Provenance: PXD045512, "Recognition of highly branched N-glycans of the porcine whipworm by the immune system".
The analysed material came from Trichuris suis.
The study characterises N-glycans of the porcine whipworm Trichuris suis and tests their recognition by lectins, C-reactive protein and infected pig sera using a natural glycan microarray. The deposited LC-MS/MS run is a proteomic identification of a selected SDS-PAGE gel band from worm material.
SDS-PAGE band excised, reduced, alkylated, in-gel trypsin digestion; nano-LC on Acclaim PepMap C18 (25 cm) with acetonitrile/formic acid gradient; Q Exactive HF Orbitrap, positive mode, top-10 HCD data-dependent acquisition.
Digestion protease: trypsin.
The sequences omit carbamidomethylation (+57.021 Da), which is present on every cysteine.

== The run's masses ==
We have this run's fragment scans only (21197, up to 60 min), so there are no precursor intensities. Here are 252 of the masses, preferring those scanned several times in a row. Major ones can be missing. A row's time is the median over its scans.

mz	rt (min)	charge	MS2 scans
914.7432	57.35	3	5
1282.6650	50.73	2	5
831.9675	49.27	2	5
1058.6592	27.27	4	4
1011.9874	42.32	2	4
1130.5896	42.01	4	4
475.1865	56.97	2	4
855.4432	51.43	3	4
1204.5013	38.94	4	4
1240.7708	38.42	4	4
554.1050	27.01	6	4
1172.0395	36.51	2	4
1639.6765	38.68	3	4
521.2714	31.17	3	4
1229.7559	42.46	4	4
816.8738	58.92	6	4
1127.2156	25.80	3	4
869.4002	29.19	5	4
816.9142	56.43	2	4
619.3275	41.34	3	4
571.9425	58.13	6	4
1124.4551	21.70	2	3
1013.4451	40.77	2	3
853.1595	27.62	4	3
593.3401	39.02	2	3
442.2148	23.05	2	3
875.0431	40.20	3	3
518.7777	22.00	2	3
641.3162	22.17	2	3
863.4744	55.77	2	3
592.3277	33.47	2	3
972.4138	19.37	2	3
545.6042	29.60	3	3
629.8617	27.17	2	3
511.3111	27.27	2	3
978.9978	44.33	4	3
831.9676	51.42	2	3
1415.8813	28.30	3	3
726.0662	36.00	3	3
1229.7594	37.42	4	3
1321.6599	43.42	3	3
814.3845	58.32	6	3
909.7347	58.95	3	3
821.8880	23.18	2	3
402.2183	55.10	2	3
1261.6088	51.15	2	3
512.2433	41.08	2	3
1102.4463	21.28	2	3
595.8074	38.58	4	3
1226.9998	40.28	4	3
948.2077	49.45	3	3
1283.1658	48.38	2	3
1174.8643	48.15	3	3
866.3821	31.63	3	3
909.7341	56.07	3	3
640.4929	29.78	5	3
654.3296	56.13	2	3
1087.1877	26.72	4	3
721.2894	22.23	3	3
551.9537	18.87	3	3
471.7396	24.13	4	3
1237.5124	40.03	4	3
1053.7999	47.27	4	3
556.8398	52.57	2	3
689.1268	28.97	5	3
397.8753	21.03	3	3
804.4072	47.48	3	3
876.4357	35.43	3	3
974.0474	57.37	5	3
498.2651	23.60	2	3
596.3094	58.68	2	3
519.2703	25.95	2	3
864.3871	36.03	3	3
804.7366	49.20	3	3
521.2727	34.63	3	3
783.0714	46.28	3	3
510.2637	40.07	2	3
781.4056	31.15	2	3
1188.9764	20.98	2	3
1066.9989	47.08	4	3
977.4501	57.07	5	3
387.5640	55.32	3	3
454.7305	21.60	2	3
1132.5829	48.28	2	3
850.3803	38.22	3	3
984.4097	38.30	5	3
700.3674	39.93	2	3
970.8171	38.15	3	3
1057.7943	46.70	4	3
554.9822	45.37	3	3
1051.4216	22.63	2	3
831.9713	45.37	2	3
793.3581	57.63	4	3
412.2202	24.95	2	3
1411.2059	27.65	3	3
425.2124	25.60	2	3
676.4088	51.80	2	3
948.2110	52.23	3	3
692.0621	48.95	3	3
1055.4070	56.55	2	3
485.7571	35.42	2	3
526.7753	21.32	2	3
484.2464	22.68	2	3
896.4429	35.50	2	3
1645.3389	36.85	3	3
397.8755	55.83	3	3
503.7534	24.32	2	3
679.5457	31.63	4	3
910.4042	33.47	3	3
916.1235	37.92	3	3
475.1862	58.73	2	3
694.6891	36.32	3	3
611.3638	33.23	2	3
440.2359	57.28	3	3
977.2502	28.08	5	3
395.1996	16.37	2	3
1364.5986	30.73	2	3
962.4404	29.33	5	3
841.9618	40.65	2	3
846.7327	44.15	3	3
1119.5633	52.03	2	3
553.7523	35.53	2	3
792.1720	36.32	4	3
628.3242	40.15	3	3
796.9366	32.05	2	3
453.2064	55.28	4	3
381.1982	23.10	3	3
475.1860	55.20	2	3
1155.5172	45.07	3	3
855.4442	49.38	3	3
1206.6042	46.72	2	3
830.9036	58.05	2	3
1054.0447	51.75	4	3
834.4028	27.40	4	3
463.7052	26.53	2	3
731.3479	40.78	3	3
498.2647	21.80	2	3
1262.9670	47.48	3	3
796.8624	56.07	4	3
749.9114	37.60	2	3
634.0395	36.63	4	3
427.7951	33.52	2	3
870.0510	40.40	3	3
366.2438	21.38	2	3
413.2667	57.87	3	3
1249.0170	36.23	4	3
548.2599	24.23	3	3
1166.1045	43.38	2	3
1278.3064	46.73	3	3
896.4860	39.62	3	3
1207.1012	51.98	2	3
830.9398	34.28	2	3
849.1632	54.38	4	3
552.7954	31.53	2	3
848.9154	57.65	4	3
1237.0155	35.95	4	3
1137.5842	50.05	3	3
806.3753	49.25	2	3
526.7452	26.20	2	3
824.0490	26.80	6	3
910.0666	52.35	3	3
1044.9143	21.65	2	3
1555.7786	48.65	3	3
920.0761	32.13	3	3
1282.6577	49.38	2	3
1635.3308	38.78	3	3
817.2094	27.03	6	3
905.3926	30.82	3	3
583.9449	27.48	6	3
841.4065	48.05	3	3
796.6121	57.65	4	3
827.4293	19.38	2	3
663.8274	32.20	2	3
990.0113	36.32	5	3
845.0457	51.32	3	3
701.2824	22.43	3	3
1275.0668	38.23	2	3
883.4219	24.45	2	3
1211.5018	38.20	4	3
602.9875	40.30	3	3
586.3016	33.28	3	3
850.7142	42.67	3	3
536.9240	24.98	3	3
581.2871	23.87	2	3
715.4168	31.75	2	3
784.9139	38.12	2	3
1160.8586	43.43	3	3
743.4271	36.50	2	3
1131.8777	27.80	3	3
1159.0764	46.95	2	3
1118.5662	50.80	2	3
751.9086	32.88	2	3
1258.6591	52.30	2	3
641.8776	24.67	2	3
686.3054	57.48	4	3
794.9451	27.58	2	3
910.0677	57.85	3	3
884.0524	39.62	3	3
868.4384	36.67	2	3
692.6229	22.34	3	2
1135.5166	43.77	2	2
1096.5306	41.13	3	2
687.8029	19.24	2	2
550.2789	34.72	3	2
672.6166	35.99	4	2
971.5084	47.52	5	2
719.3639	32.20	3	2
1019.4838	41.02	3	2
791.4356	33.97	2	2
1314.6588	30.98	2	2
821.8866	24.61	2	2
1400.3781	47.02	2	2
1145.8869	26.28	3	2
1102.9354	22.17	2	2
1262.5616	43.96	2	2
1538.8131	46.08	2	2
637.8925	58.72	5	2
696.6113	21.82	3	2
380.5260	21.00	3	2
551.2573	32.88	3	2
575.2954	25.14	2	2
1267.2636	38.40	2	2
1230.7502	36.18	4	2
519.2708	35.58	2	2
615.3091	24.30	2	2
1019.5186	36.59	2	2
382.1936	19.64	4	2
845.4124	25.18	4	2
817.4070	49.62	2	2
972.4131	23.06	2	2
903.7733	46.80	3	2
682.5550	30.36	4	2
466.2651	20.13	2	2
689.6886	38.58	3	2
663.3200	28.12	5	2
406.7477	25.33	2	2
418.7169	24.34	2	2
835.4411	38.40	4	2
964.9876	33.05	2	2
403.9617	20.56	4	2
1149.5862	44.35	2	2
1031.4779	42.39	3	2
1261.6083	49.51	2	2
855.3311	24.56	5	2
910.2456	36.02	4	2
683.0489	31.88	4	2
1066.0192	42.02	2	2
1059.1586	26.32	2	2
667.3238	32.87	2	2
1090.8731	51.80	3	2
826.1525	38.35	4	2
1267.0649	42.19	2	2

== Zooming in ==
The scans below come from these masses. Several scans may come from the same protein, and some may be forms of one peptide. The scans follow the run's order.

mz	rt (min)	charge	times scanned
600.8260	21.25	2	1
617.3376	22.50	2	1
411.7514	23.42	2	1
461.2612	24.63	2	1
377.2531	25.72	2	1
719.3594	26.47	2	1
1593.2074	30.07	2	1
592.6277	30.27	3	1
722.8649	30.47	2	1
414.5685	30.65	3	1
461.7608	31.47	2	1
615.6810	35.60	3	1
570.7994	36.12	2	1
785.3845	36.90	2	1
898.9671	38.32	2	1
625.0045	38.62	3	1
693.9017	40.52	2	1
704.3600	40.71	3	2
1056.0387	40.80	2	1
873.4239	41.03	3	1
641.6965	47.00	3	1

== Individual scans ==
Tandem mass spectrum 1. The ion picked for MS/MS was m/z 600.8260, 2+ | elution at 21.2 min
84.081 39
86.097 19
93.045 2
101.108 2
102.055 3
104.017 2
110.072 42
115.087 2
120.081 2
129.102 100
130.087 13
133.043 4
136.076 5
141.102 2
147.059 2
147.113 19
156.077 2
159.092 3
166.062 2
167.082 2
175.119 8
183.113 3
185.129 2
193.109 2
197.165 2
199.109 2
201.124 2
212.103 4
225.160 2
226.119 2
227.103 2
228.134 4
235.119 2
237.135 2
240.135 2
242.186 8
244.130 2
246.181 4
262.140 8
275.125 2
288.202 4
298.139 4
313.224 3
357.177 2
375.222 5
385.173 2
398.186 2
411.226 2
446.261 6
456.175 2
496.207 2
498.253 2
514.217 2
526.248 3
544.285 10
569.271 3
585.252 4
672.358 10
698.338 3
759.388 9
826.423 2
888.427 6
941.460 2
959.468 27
Assignment: LKAESPEAIDK
Match probability: 99%
Not ruled out: none close
From: Malonyl-CoA:ACP transacylase (MAT) domain-containing protein (M513_03187, A0A085MFR7)
Assignments:
84.081 → imm(K-NH3)
86.097 → imm(L/I)
101.108 → imm(K)
102.055 → imm(E)
129.102 → y_1-H2O
130.087 → y_1-NH3
147.113 → y_1
225.160 → b_2-NH3
242.186 → b_2
244.130 → y_2-H2O
262.140 → y_2
298.139 → PEA internal
313.224 → b_3
375.222 → y_3
385.173 → AESP internal
411.226 → PEAI internal
446.261 → y_4
526.248 → PEAID internal
544.285 → y_10++
672.358 → y_6
759.388 → y_7
826.423 → b_8
888.427 → y_8
941.460 → y_9-H2O
959.468 → y_9

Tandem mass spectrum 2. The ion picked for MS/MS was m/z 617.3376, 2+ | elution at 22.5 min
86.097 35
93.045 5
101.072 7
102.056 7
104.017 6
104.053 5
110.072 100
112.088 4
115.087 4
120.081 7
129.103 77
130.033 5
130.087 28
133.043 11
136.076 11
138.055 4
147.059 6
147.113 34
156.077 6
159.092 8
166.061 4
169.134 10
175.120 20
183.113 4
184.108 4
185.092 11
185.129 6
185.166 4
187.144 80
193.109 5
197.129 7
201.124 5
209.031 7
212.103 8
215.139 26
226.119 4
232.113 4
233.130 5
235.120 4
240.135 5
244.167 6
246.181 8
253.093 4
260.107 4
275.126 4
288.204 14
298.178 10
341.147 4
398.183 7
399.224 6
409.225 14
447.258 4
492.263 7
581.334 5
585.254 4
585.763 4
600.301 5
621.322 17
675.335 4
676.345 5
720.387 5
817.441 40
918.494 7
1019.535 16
Assignment: TITTPVSSTQAK
Match probability: 99%
Not ruled out: none close
From: EF-hand domain-containing protein (M513_05650, A0A085NPF0)
Assignments:
86.097 → imm(L/I)
101.072 → imm(Q)
129.103 → y_1-H2O
130.087 → y_1-NH3
147.113 → y_1
187.144 → a_2
197.129 → b_2-H2O
201.124 → y_2-NH3
215.139 → b_2
298.178 → b_3-H2O
399.224 → b_4-H2O
409.225 → y_8++
447.258 → y_4
600.301 → PVSSTQ internal
621.322 → y_6
720.387 → y_7
817.441 → y_8
918.494 → y_9
1019.535 → y_10

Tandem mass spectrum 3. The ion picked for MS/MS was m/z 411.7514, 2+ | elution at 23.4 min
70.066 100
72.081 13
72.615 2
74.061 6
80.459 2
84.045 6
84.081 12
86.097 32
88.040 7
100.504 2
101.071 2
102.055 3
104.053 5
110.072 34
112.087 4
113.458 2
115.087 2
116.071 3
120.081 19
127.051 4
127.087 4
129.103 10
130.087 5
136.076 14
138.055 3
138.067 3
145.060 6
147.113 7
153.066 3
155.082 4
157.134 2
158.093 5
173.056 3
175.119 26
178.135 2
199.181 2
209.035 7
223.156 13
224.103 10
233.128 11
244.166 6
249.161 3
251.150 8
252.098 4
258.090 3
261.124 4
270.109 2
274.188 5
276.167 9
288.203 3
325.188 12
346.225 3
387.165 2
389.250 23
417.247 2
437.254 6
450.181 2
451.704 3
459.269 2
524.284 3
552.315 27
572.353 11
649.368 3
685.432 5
Assignment: HLINGLR
Match probability: 99%
Not ruled out: none close
From: Ubiquitin carboxyl-terminal hydrolase (M513_08517, A0A085M022)
Assignments:
86.097 → imm(L/I)
110.072 → imm(H)
112.087 → imm(R-NH3)
158.093 → y_1-NH3
175.119 → y_1
223.156 → a_2
251.150 → b_2
288.203 → y_2
346.225 → b_3-H2O
459.269 → y_4
572.353 → y_5
685.432 → y_6
Apparently also in the isolation window: DGPYLTR (2+), giving b_2 173.056, b_3 270.109, y_2 276.167, y_3 389.250, y_4 552.315, y_5 649.368

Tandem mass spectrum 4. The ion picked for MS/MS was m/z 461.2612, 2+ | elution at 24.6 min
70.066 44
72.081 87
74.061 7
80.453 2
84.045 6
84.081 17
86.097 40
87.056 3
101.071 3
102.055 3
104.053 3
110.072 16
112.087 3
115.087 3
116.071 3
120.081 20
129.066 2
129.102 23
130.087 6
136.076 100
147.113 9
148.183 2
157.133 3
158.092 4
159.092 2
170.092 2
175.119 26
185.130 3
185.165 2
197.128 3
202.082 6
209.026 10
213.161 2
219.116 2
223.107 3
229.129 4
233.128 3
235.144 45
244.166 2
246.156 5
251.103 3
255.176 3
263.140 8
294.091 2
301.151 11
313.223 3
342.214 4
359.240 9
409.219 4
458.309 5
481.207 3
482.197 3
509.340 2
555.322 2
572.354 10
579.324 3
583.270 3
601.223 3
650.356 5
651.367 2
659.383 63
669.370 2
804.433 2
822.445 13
Assignment: VYSNVLAR
Match probability: 99%
Not ruled out: none close
From: Malonyl-CoA:ACP transacylase (MAT) domain-containing protein (M513_03187, A0A085MFR7)
Assignments:
72.081 → imm(V)
86.097 → imm(L/I)
87.056 → imm(N)
112.087 → imm(R-NH3)
136.076 → imm(Y)
157.133 → LA-CO internal
158.092 → y_1-NH3
175.119 → y_1
185.130 → LA internal
185.165 → VL-CO internal
202.082 → SN internal
213.161 → VL internal
223.107 → YS-CO internal
229.129 → y_2-NH3
235.144 → a_2
246.156 → y_2
251.103 → YS internal
263.140 → b_2
301.151 → SNV internal
342.214 → y_3-NH3
359.240 → y_3
458.309 → y_4
555.322 → y_5-NH3
572.354 → y_5
659.383 → y_6
804.433 → y_7-H2O
822.445 → y_7

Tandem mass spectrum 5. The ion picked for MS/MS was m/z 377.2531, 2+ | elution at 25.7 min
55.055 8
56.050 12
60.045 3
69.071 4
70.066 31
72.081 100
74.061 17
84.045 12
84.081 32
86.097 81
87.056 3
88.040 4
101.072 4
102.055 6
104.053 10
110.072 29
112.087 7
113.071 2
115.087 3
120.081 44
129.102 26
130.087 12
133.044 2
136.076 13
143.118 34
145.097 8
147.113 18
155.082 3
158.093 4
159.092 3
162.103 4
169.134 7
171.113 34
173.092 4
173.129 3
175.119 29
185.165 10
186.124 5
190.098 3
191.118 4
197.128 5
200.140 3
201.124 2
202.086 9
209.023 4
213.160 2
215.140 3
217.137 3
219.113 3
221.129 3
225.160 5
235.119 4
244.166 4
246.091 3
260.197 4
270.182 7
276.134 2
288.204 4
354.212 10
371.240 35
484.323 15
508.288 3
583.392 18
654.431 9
Assignment: no reliable match

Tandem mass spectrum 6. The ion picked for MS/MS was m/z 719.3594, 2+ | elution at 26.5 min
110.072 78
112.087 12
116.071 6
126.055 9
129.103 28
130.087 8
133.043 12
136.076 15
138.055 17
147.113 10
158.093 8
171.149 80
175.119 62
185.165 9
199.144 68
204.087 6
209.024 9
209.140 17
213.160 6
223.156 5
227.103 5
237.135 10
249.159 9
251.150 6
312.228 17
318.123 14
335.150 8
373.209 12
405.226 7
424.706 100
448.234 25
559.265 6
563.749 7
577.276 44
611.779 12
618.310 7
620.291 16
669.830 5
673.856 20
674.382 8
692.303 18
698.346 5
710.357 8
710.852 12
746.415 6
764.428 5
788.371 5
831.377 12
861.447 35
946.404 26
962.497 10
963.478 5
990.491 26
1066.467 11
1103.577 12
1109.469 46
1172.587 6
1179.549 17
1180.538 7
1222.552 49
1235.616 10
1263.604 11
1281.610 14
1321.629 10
Assignment: VVLYDRDELCR
Match probability: 99%
Not ruled out: none close
From: Secreted protein (M513_01453, A0A085MKN7)
Assignments:
112.087 → imm(R-NH3)
133.043 → imm(C(cam))
136.076 → imm(Y)
158.093 → y_1-NH3
171.149 → a_2
175.119 → y_1
185.165 → VL-CO internal
199.144 → b_2
213.160 → VL internal
312.228 → b_3
318.123 → y_2-NH3
335.150 → y_2
424.706 → y_6++
448.234 → y_3
559.265 → y_4-H2O
563.749 → y_8++
577.276 → y_4
611.779 → y_9-NH3++
620.291 → y_9++
669.830 → y_10++
692.303 → y_5
710.357 → prec-H2O++
710.852 → prec-NH3++
746.415 → b_6
831.377 → y_6-NH3
861.447 → b_7
946.404 → y_7-NH3
962.497 → a_8
990.491 → b_8
1103.577 → b_9
1109.469 → y_8-NH3
1222.552 → y_9-NH3
1235.616 → a_10
1263.604 → b_10
1321.629 → y_10-NH3

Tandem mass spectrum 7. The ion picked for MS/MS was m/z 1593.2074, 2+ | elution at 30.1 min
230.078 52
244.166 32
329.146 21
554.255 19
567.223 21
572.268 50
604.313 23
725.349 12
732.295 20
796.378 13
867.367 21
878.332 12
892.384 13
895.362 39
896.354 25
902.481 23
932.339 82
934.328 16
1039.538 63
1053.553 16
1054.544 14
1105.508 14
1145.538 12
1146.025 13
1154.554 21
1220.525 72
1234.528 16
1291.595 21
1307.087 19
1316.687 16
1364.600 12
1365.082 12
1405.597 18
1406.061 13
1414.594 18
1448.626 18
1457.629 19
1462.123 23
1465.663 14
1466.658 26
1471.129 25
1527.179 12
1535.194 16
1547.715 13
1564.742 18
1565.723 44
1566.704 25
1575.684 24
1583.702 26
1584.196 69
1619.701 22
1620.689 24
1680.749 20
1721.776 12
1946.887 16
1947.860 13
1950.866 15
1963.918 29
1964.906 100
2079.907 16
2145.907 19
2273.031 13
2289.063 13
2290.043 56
Assignment: no reliable match

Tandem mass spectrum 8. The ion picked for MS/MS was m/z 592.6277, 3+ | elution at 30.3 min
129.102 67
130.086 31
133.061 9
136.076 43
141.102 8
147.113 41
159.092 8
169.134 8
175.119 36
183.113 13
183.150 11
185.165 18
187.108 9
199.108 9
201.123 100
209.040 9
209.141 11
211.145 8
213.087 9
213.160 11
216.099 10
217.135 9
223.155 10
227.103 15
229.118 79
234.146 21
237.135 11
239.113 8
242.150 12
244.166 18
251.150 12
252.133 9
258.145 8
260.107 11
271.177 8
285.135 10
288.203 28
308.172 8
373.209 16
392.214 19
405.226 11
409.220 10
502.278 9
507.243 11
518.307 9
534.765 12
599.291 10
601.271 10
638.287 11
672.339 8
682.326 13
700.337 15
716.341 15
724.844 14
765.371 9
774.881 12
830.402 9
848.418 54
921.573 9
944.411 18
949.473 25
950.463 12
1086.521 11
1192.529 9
Assignment: VEVSGAFHTPLMDSASK
Match probability: 99%
Not ruled out: none close
From: Malonyl-CoA:ACP transacylase (MAT) domain-containing protein (M513_03187, A0A085MFR7)
Assignments:
129.102 → y_1-H2O
130.086 → y_1-NH3
147.113 → y_1
183.150 → PL-CO internal
187.108 → VS internal
199.108 → TP internal
201.123 → a_2
211.145 → PL internal
216.099 → SGA internal
229.118 → b_2
234.146 → y_2
239.113 → HT internal
285.135 → FH internal
392.214 → y_4
507.243 → y_5
534.765 → y_10-H2O++
638.287 → y_6
672.339 → b_7-H2O
716.341 → y_14-NH3++
724.844 → y_14++
765.371 → y_15-H2O++
830.402 → y_8-H2O
848.418 → y_8
949.473 → y_9
1086.521 → y_10

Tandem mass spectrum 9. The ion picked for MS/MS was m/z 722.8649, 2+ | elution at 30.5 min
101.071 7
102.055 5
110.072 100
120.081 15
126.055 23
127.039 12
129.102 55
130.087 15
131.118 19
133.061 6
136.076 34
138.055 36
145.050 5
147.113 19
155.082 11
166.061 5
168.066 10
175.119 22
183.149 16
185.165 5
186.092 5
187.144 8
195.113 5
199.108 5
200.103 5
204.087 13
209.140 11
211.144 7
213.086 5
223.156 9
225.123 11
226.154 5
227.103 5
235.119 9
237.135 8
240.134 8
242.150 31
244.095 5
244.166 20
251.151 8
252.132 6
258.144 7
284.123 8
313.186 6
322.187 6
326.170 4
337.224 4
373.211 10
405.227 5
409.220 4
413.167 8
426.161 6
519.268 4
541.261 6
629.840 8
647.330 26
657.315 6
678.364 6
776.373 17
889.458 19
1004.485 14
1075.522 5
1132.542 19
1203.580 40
Assignment: IQAGADLEGAMAAAR
Match probability: 99%
Not ruled out: none close
From: Malonyl-CoA:ACP transacylase (MAT) domain-containing protein (M513_03187, A0A085MFR7)
Assignments:
101.071 → imm(Q)
102.055 → imm(E)
175.119 → y_1
200.103 → AGA internal
225.123 → b_2-NH3
242.150 → b_2
244.095 → GAD internal
313.186 → b_3
519.268 → y_5
647.330 → y_7
657.315 → y_14-H2O++
776.373 → y_8
889.458 → y_9
1004.485 → y_10
1075.522 → y_11
1132.542 → y_12
1203.580 → y_13

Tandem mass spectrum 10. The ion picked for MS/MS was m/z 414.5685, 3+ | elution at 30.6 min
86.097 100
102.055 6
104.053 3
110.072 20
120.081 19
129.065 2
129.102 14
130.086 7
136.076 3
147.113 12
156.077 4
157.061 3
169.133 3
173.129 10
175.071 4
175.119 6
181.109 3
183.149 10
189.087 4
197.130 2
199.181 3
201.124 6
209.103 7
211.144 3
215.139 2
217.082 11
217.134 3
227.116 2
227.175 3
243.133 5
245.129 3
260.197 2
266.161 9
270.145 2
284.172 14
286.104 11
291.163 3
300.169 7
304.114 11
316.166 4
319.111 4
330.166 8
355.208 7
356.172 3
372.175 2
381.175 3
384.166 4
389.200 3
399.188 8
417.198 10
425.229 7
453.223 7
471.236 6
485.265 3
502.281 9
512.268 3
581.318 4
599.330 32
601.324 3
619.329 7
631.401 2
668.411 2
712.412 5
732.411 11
Assignment: LSSELLPFAHK
Match probability: 99%
Not ruled out: none close
From: Ubiquitin carboxyl-terminal hydrolase (M513_08517, A0A085M022)
Assignments:
86.097 → imm(L/I)
102.055 → imm(E)
110.072 → imm(H)
120.081 → imm(F)
129.102 → y_1-H2O
130.086 → y_1-NH3
147.113 → y_1
157.061 → SS-H2O internal
173.129 → a_2
175.071 → SS internal
181.109 → AH-CO internal
183.149 → LP-CO internal
189.087 → SE-CO internal
199.181 → LL-CO internal
201.124 → b_2
209.103 → AH internal
211.144 → LP internal
215.139 → EL-CO internal
217.082 → SE internal
217.134 → PF-CO internal
227.175 → LL internal
243.133 → EL internal
245.129 → PF internal
266.161 → y_2-H2O
270.145 → b_3-H2O
284.172 → y_2
286.104 → SSE-H2O internal
300.169 → y_5++
304.114 → SSE internal
316.166 → PFA internal
330.166 → SEL internal
355.208 → y_3
356.172 → FAH internal
389.200 → a_4
399.188 → b_4-H2O
417.198 → b_4
453.223 → PFAH internal
502.281 → y_4
512.268 → b_5-H2O
599.330 → y_5
712.412 → y_6

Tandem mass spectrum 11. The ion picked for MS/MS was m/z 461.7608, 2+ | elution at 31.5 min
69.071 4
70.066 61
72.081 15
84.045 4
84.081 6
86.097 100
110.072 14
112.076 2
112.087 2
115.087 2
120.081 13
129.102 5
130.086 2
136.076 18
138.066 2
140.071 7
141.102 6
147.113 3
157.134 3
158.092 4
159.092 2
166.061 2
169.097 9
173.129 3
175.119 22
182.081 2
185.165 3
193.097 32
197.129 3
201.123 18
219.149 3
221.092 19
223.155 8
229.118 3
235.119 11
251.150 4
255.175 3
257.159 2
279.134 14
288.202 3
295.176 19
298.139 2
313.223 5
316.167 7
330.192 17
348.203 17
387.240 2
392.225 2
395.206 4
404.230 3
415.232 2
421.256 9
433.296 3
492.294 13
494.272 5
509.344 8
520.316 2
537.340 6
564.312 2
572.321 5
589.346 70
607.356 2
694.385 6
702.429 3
Assignment: GYIPAFVR
Match probability: 99%
Not ruled out: none close
From: Mitochondrial dicarboxylate carrier (M513_04229, A0A085MC49)
Assignments:
70.066 → imm(P)
72.081 → imm(V)
86.097 → imm(L/I)
112.087 → imm(R-NH3)
120.081 → imm(F)
136.076 → imm(Y)
141.102 → PA-CO internal
158.092 → y_1-NH3
169.097 → PA internal
175.119 → y_1
193.097 → a_2
221.092 → b_2
257.159 → y_2-NH3
295.176 → y_5++
316.167 → b_3-H2O
404.230 → y_3-NH3
415.232 → PAFV internal
421.256 → y_3
492.294 → y_4
572.321 → y_5-NH3
589.346 → y_5
702.429 → y_6

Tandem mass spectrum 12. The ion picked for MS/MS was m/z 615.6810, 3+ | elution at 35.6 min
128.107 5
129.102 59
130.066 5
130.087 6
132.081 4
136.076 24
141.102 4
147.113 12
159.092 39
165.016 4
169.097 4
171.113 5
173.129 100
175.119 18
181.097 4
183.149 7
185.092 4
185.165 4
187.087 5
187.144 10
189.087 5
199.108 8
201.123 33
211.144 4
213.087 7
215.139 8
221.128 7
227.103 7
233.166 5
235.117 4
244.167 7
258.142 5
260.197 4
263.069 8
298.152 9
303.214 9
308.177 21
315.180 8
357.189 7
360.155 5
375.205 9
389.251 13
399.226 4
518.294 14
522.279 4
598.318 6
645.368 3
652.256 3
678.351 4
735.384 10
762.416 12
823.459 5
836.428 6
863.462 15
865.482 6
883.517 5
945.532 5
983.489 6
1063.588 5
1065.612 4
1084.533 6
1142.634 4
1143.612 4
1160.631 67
Assignment: TVLGWKPTVTFPELTR
Match probability: 99%
Not ruled out: none close
From: GDP-mannose 4,6-dehydratase (M514_08549, A0A085NDZ8)
Assignments:
159.092 → imm(W)
171.113 → LG internal
173.129 → a_2
175.119 → y_1
181.097 → PT-H2O internal
187.144 → LT-CO internal
199.108 → PT internal
201.123 → b_2
215.139 → LT internal
227.103 → PE internal
308.177 → y_5++
315.180 → WK internal
389.251 → y_3
399.226 → PTVT internal
518.294 → y_4
598.318 → y_5-NH3
762.416 → y_6
863.462 → y_7
1063.588 → y_9
1065.612 → b_10-H2O
1143.612 → y_10-NH3
1160.631 → y_10

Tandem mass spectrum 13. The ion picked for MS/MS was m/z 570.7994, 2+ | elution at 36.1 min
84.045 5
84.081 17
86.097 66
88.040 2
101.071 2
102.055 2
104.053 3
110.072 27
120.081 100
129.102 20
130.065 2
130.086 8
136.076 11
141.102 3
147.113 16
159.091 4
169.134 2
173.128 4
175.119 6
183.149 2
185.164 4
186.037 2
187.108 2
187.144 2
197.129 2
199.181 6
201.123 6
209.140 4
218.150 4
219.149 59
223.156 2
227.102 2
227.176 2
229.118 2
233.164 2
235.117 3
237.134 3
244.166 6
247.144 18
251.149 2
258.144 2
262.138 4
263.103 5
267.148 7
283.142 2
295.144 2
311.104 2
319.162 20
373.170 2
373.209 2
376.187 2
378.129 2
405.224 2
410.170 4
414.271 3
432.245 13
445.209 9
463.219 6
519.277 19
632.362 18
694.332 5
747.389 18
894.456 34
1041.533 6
Assignment: VFFDISIGDK
Match probability: 99%
Not ruled out: none close
From: Peptidyl-prolyl cis-trans isomerase (M513_10465, A0A085NMH2)
Assignments:
84.081 → imm(K-NH3)
86.097 → imm(L/I)
88.040 → imm(D)
120.081 → imm(F)
129.102 → y_1-H2O
130.086 → y_1-NH3
147.113 → y_1
173.128 → IS-CO internal
201.123 → IS internal
219.149 → a_2
229.118 → DI internal
247.144 → b_2
258.144 → SIG internal
262.138 → y_2
263.103 → FD internal
267.148 → FF-CO internal
295.144 → FF internal
319.162 → y_3
373.170 → SIGD internal
376.187 → FDI internal
410.170 → FFD internal
432.245 → y_4
463.219 → FDIS internal
519.277 → y_5
632.362 → y_6
747.389 → y_7
894.456 → y_8
1041.533 → y_9

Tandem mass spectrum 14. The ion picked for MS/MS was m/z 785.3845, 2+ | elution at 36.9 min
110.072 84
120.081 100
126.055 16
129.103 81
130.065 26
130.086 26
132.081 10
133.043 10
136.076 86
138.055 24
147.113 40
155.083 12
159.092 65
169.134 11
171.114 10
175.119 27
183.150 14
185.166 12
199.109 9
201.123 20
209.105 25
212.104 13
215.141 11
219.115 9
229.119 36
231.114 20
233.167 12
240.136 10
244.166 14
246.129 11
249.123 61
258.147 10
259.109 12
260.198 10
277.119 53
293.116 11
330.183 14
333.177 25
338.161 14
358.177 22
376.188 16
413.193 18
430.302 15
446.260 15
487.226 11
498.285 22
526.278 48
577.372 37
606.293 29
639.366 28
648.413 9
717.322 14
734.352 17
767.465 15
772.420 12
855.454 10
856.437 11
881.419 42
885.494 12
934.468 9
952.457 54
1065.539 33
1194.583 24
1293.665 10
Assignment: EFVELAFQCIGEK
Match probability: 99%
Not ruled out: none close
From: GDP-mannose 4,6-dehydratase (M514_08549, A0A085NDZ8)
Assignments:
120.081 → imm(F)
129.103 → y_1-H2O
130.086 → y_1-NH3
133.043 → imm(C(cam))
147.113 → y_1
249.123 → a_2
258.147 → y_2-H2O
259.109 → b_2-H2O
277.119 → b_2
333.177 → y_3
358.177 → b_3-H2O
376.188 → b_3
446.260 → y_4
606.293 → y_5
717.322 → y_6-NH3
734.352 → y_6
881.419 → y_7
952.457 → y_8
1065.539 → y_9
1194.583 → y_10

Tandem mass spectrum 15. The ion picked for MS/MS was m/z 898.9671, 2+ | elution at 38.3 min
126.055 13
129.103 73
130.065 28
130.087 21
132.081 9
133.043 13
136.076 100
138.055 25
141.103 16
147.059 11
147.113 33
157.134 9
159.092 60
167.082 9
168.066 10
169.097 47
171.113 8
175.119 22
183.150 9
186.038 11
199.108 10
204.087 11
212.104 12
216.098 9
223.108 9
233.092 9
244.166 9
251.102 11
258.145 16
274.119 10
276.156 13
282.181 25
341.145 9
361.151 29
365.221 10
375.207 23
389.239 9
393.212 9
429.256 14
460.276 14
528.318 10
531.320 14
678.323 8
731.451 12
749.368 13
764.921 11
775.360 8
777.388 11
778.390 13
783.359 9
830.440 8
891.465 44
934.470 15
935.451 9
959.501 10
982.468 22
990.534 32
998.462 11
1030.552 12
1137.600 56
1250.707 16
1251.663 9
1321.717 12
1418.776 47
Assignment: YSQPAIFVCSLAAIEK
Match probability: 99%
Not ruled out: none close
From: Malonyl-CoA:ACP transacylase (MAT) domain-containing protein (M513_03187, A0A085MFR7)
Assignments:
129.103 → y_1-H2O
130.087 → y_1-NH3
133.043 → imm(C(cam))
136.076 → imm(Y)
147.113 → y_1
223.108 → a_2
233.092 → b_2-H2O
251.102 → b_2
258.145 → y_2-H2O
276.156 → y_2
282.181 → PAI internal
361.151 → b_3-H2O
389.239 → y_3
460.276 → y_4
528.318 → PAIFV internal
531.320 → y_5
764.921 → y_14-H2O++
891.465 → y_8
990.534 → y_9
1137.600 → y_10
1321.717 → y_12
1418.776 → y_13

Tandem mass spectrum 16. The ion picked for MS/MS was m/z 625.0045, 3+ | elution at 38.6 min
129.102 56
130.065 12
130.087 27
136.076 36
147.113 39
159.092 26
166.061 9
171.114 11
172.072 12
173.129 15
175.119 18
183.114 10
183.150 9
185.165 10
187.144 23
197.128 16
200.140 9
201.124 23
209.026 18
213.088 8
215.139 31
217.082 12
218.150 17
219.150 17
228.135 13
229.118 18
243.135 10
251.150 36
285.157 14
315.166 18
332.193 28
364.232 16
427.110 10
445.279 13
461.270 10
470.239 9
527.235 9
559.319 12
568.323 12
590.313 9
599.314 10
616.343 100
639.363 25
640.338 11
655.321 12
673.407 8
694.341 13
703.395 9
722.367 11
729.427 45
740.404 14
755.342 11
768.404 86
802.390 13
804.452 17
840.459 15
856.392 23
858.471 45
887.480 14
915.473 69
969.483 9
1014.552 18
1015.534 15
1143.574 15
Assignment: IHLGFAEFVELGNLNAK via the M+1 peak
Match probability: 99%
Not ruled out: none close
From: GDP-mannose 4,6-dehydratase (M514_08549, A0A085NDZ8)
Assignments:
129.102 → y_1-H2O
130.087 → y_1-NH3
147.113 → y_1
171.114 → LG internal
172.072 → GN internal
200.140 → y_2-H2O
201.124 → y_2-NH3
215.139 → EL-CO internal
218.150 → y_2
228.135 → NL internal
229.118 → VE internal
243.135 → EL internal
251.150 → b_2
285.157 → LGN internal
315.166 → y_3-NH3
332.193 → y_3
364.232 → b_3
445.279 → y_4
559.319 → y_5
568.323 → b_5
599.314 → y_6-NH3
616.343 → y_6
639.363 → b_6
729.427 → y_7
768.404 → b_7
840.459 → y_8-H2O
858.471 → y_8
887.480 → a_8
915.473 → b_8
1014.552 → b_9
1143.574 → b_10

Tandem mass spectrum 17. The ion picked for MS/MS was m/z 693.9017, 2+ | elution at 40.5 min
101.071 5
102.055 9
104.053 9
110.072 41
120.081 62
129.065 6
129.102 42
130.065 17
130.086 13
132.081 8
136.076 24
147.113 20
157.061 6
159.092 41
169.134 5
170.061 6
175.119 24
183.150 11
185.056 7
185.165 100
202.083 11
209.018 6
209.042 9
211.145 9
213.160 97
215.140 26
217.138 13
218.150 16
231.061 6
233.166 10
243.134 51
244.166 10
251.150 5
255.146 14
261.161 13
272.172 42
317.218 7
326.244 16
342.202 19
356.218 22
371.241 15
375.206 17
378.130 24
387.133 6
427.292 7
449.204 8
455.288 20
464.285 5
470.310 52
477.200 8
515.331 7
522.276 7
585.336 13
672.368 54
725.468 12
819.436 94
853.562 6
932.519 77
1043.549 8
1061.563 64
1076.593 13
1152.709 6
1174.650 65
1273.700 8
Assignment: IVIELFSDVVPR
Match probability: 99%
Not ruled out: none close
From: Peptidyl-prolyl cis-trans isomerase (M513_10465, A0A085NMH2)
Assignments:
102.055 → imm(E)
120.081 → imm(F)
175.119 → y_1
185.165 → a_2
213.160 → b_2
215.140 → IE-CO internal
233.166 → LF-CO internal
243.134 → IE internal
255.146 → y_2-NH3
261.161 → LF internal
272.172 → y_2
326.244 → b_3
342.202 → VIE internal
356.218 → IEL internal
371.241 → y_3
427.292 → a_4
449.204 → FSDV internal
455.288 → b_4
470.310 → y_4
522.276 → y_9-H2O++
585.336 → y_5
672.368 → y_6
819.436 → y_7
932.519 → y_8
1043.549 → y_9-H2O
1061.563 → y_9
1174.650 → y_10

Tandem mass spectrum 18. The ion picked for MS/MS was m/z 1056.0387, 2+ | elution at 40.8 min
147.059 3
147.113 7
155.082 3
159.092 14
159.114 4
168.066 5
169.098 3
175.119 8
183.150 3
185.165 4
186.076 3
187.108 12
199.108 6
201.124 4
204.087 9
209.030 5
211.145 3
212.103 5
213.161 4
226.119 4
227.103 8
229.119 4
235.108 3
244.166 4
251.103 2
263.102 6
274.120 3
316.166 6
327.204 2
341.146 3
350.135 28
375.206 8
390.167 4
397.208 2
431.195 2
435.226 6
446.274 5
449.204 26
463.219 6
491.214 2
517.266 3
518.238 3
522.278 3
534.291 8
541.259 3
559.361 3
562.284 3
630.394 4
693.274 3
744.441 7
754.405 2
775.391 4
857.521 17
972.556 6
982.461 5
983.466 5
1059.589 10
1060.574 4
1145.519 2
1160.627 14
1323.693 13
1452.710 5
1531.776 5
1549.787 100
Assignment: VSFDIPEYTSDINALGTLR
Match probability: 99%
Not ruled out: none close
From: GDP-mannose 4,6-dehydratase (M514_08549, A0A085NDZ8)
Assignments:
159.114 → a_2
169.098 → b_2-H2O
175.119 → y_1
183.150 → IP-CO internal
187.108 → b_2
199.108 → PE-CO internal
201.124 → DI-CO internal
211.145 → IP internal
227.103 → PE internal
229.119 → DI internal
235.108 → SF internal
263.102 → FD internal
316.166 → b_3-H2O
350.135 → SFD internal
390.167 → PEY internal
431.195 → b_4-H2O
446.274 → y_4
449.204 → b_4
463.219 → SFDI internal
491.214 → PEYT internal
534.291 → a_5
559.361 → y_5
562.284 → b_5
630.394 → y_6
693.274 → PEYTSD internal
744.441 → y_7
775.391 → y_14++
857.521 → y_8
972.556 → y_9
1059.589 → y_10
1160.627 → y_11
1323.693 → y_12
1531.776 → y_14-H2O
1549.787 → y_14

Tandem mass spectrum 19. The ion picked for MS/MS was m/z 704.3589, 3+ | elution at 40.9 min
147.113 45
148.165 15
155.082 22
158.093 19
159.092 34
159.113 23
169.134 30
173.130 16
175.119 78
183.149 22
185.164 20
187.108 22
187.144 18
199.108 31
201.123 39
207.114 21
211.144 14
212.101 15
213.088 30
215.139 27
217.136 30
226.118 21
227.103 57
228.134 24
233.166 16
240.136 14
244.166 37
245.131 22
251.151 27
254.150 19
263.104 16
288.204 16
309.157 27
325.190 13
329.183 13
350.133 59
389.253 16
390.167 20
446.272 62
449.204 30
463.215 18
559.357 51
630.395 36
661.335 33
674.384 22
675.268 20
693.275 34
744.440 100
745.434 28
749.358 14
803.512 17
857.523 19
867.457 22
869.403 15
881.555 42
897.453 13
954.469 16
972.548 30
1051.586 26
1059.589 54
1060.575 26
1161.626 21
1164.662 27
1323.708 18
The same neutral mass as scan 18, at another charge and at about the same time. The peaks in common include scan 18's y_1, y_4, y_5, y_6, y_7, y_8, y_9 and y_10.
Assignment: VSFDIPEYTSDINALGTLR
Match probability: 99%
Not ruled out: none close
From: GDP-mannose 4,6-dehydratase (M514_08549, A0A085NDZ8)
Assignments:
158.093 → y_1-NH3
159.113 → a_2
175.119 → y_1
187.108 → b_2
288.204 → y_2
350.133 → SFD internal
389.253 → y_3
390.167 → PEY internal
446.272 → y_4
449.204 → b_4
559.357 → y_5
630.395 → y_6
693.275 → PEYTSD internal
744.440 → y_7
857.523 → y_8
954.469 → y_17-NH3++
972.548 → y_9
1059.589 → y_10

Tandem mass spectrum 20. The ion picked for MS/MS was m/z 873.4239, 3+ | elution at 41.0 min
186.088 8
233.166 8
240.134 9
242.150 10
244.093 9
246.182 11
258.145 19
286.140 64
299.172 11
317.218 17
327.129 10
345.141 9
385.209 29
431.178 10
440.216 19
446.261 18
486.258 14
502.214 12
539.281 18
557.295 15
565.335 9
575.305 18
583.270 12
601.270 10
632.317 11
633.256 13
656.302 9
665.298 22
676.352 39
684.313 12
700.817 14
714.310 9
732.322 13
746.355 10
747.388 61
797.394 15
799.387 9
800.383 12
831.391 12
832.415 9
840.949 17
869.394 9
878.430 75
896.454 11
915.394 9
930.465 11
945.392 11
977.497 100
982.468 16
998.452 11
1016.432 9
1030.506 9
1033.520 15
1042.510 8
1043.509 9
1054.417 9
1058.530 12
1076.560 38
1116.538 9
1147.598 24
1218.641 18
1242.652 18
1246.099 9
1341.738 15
Assignment: not identified

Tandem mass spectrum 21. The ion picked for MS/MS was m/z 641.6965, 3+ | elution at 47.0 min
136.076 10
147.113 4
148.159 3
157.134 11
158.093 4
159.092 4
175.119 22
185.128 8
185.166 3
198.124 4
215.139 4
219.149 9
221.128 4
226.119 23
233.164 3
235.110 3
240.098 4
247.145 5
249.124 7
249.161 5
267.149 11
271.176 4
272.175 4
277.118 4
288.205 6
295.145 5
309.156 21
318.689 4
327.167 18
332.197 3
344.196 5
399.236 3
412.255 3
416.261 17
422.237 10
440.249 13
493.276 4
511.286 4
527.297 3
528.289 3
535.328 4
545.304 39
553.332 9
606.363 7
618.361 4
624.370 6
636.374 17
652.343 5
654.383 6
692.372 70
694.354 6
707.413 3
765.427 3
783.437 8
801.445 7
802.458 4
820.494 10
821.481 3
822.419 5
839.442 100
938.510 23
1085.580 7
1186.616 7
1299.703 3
Assignment: LAPQTILTFVFFEQLR
Match probability: 99%
Not ruled out: none close
From: Mitochondrial dicarboxylate carrier (M513_04229, A0A085MC49)
Assignments:
157.134 → a_2
158.093 → y_1-NH3
175.119 → y_1
185.128 → b_2
198.124 → PQ-CO internal
215.139 → TI internal
219.149 → FV-CO internal
221.128 → TF-CO internal
226.119 → PQ internal
247.145 → FV internal
249.124 → TF internal
267.149 → FF-CO internal
271.176 → y_2-NH3
277.118 → FE internal
288.205 → y_2
295.145 → FF internal
309.156 → PQT-H2O internal
327.167 → PQT internal
399.236 → y_3-NH3
416.261 → y_3
440.249 → PQTI internal
493.276 → b_5-H2O
511.286 → b_5
527.297 → y_4-H2O
545.304 → y_4
553.332 → PQTIL internal
606.363 → b_6-H2O
624.370 → b_6
654.383 → PQTILT internal
692.372 → y_5
820.494 → b_8-H2O
821.481 → b_8-NH3
822.419 → y_6-NH3
839.442 → y_6
938.510 → y_7
1085.580 → y_8
1186.616 → y_9
1299.703 → y_10

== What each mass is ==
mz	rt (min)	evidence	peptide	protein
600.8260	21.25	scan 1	LKAESPEAIDK	Malonyl-CoA:ACP transacylase (MAT) domain-containing protein (A0A085MFR7)
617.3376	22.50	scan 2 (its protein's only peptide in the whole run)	TITTPVSSTQAK	EF-hand domain-containing protein (A0A085NPF0) (rests on one peptide)
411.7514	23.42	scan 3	HLINGLR	Ubiquitin carboxyl-terminal hydrolase (A0A085M022)
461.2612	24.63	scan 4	VYSNVLAR	Malonyl-CoA:ACP transacylase (MAT) domain-containing protein (A0A085MFR7)
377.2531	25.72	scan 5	unassigned	-
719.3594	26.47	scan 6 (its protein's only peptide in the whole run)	VVLYDRDELCR	Secreted protein (A0A085MKN7) (rests on one peptide)
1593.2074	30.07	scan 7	unassigned	-
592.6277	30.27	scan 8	VEVSGAFHTPLMDSASK	Malonyl-CoA:ACP transacylase (MAT) domain-containing protein (A0A085MFR7)
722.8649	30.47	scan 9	IQAGADLEGAMAAAR	Malonyl-CoA:ACP transacylase (MAT) domain-containing protein (A0A085MFR7)
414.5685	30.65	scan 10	LSSELLPFAHK	Ubiquitin carboxyl-terminal hydrolase (A0A085M022)
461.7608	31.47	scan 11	GYIPAFVR	Mitochondrial dicarboxylate carrier (A0A085MC49)
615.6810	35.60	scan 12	TVLGWKPTVTFPELTR	GDP-mannose 4,6-dehydratase (A0A085NDZ8)
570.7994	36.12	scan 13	VFFDISIGDK	Peptidyl-prolyl cis-trans isomerase (A0A085NMH2)
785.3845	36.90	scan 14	EFVELAFQCIGEK	GDP-mannose 4,6-dehydratase (A0A085NDZ8)
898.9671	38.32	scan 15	YSQPAIFVCSLAAIEK	Malonyl-CoA:ACP transacylase (MAT) domain-containing protein (A0A085MFR7)
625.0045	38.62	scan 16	IHLGFAEFVELGNLNAK via the M+1 peak	GDP-mannose 4,6-dehydratase (A0A085NDZ8)
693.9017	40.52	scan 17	IVIELFSDVVPR	Peptidyl-prolyl cis-trans isomerase (A0A085NMH2)
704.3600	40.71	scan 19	VSFDIPEYTSDINALGTLR	GDP-mannose 4,6-dehydratase (A0A085NDZ8)
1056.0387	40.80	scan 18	VSFDIPEYTSDINALGTLR	GDP-mannose 4,6-dehydratase (A0A085NDZ8)
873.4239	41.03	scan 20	unassigned	-
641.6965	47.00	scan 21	LAPQTILTFVFFEQLR	Mitochondrial dicarboxylate carrier (A0A085MC49)

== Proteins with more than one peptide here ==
- Scans 1, 4, 8, 9 and 15: 5 peptides of Malonyl-CoA:ACP transacylase (MAT) domain-containing protein (M513_03187, A0A085MFR7). These scans cover residues 171-197, 250-264, 315-331 and 349-356 of its 427 residues.
- Scans 3 and 10: 2 peptides of Ubiquitin carboxyl-terminal hydrolase (M513_08517, A0A085M022). These scans cover residues 240-250 and 299-305 of its 512 residues.
- Scans 11 and 21: 2 peptides of Mitochondrial dicarboxylate carrier (M513_04229, A0A085MC49). These scans cover residues 259-282 of its 300 residues.
- Scans 12, 14, 16, 18 and 19: 4 peptides of GDP-mannose 4,6-dehydratase (M514_08549, A0A085NDZ8). These scans cover residues 139-157, 252-268, 305-317 and 363-378 of its 394 residues.
- Scans 13 and 17: 2 peptides of Peptidyl-prolyl cis-trans isomerase (M513_10465, A0A085NMH2). These scans cover residues 7-16 and 21-32 of its 173 residues.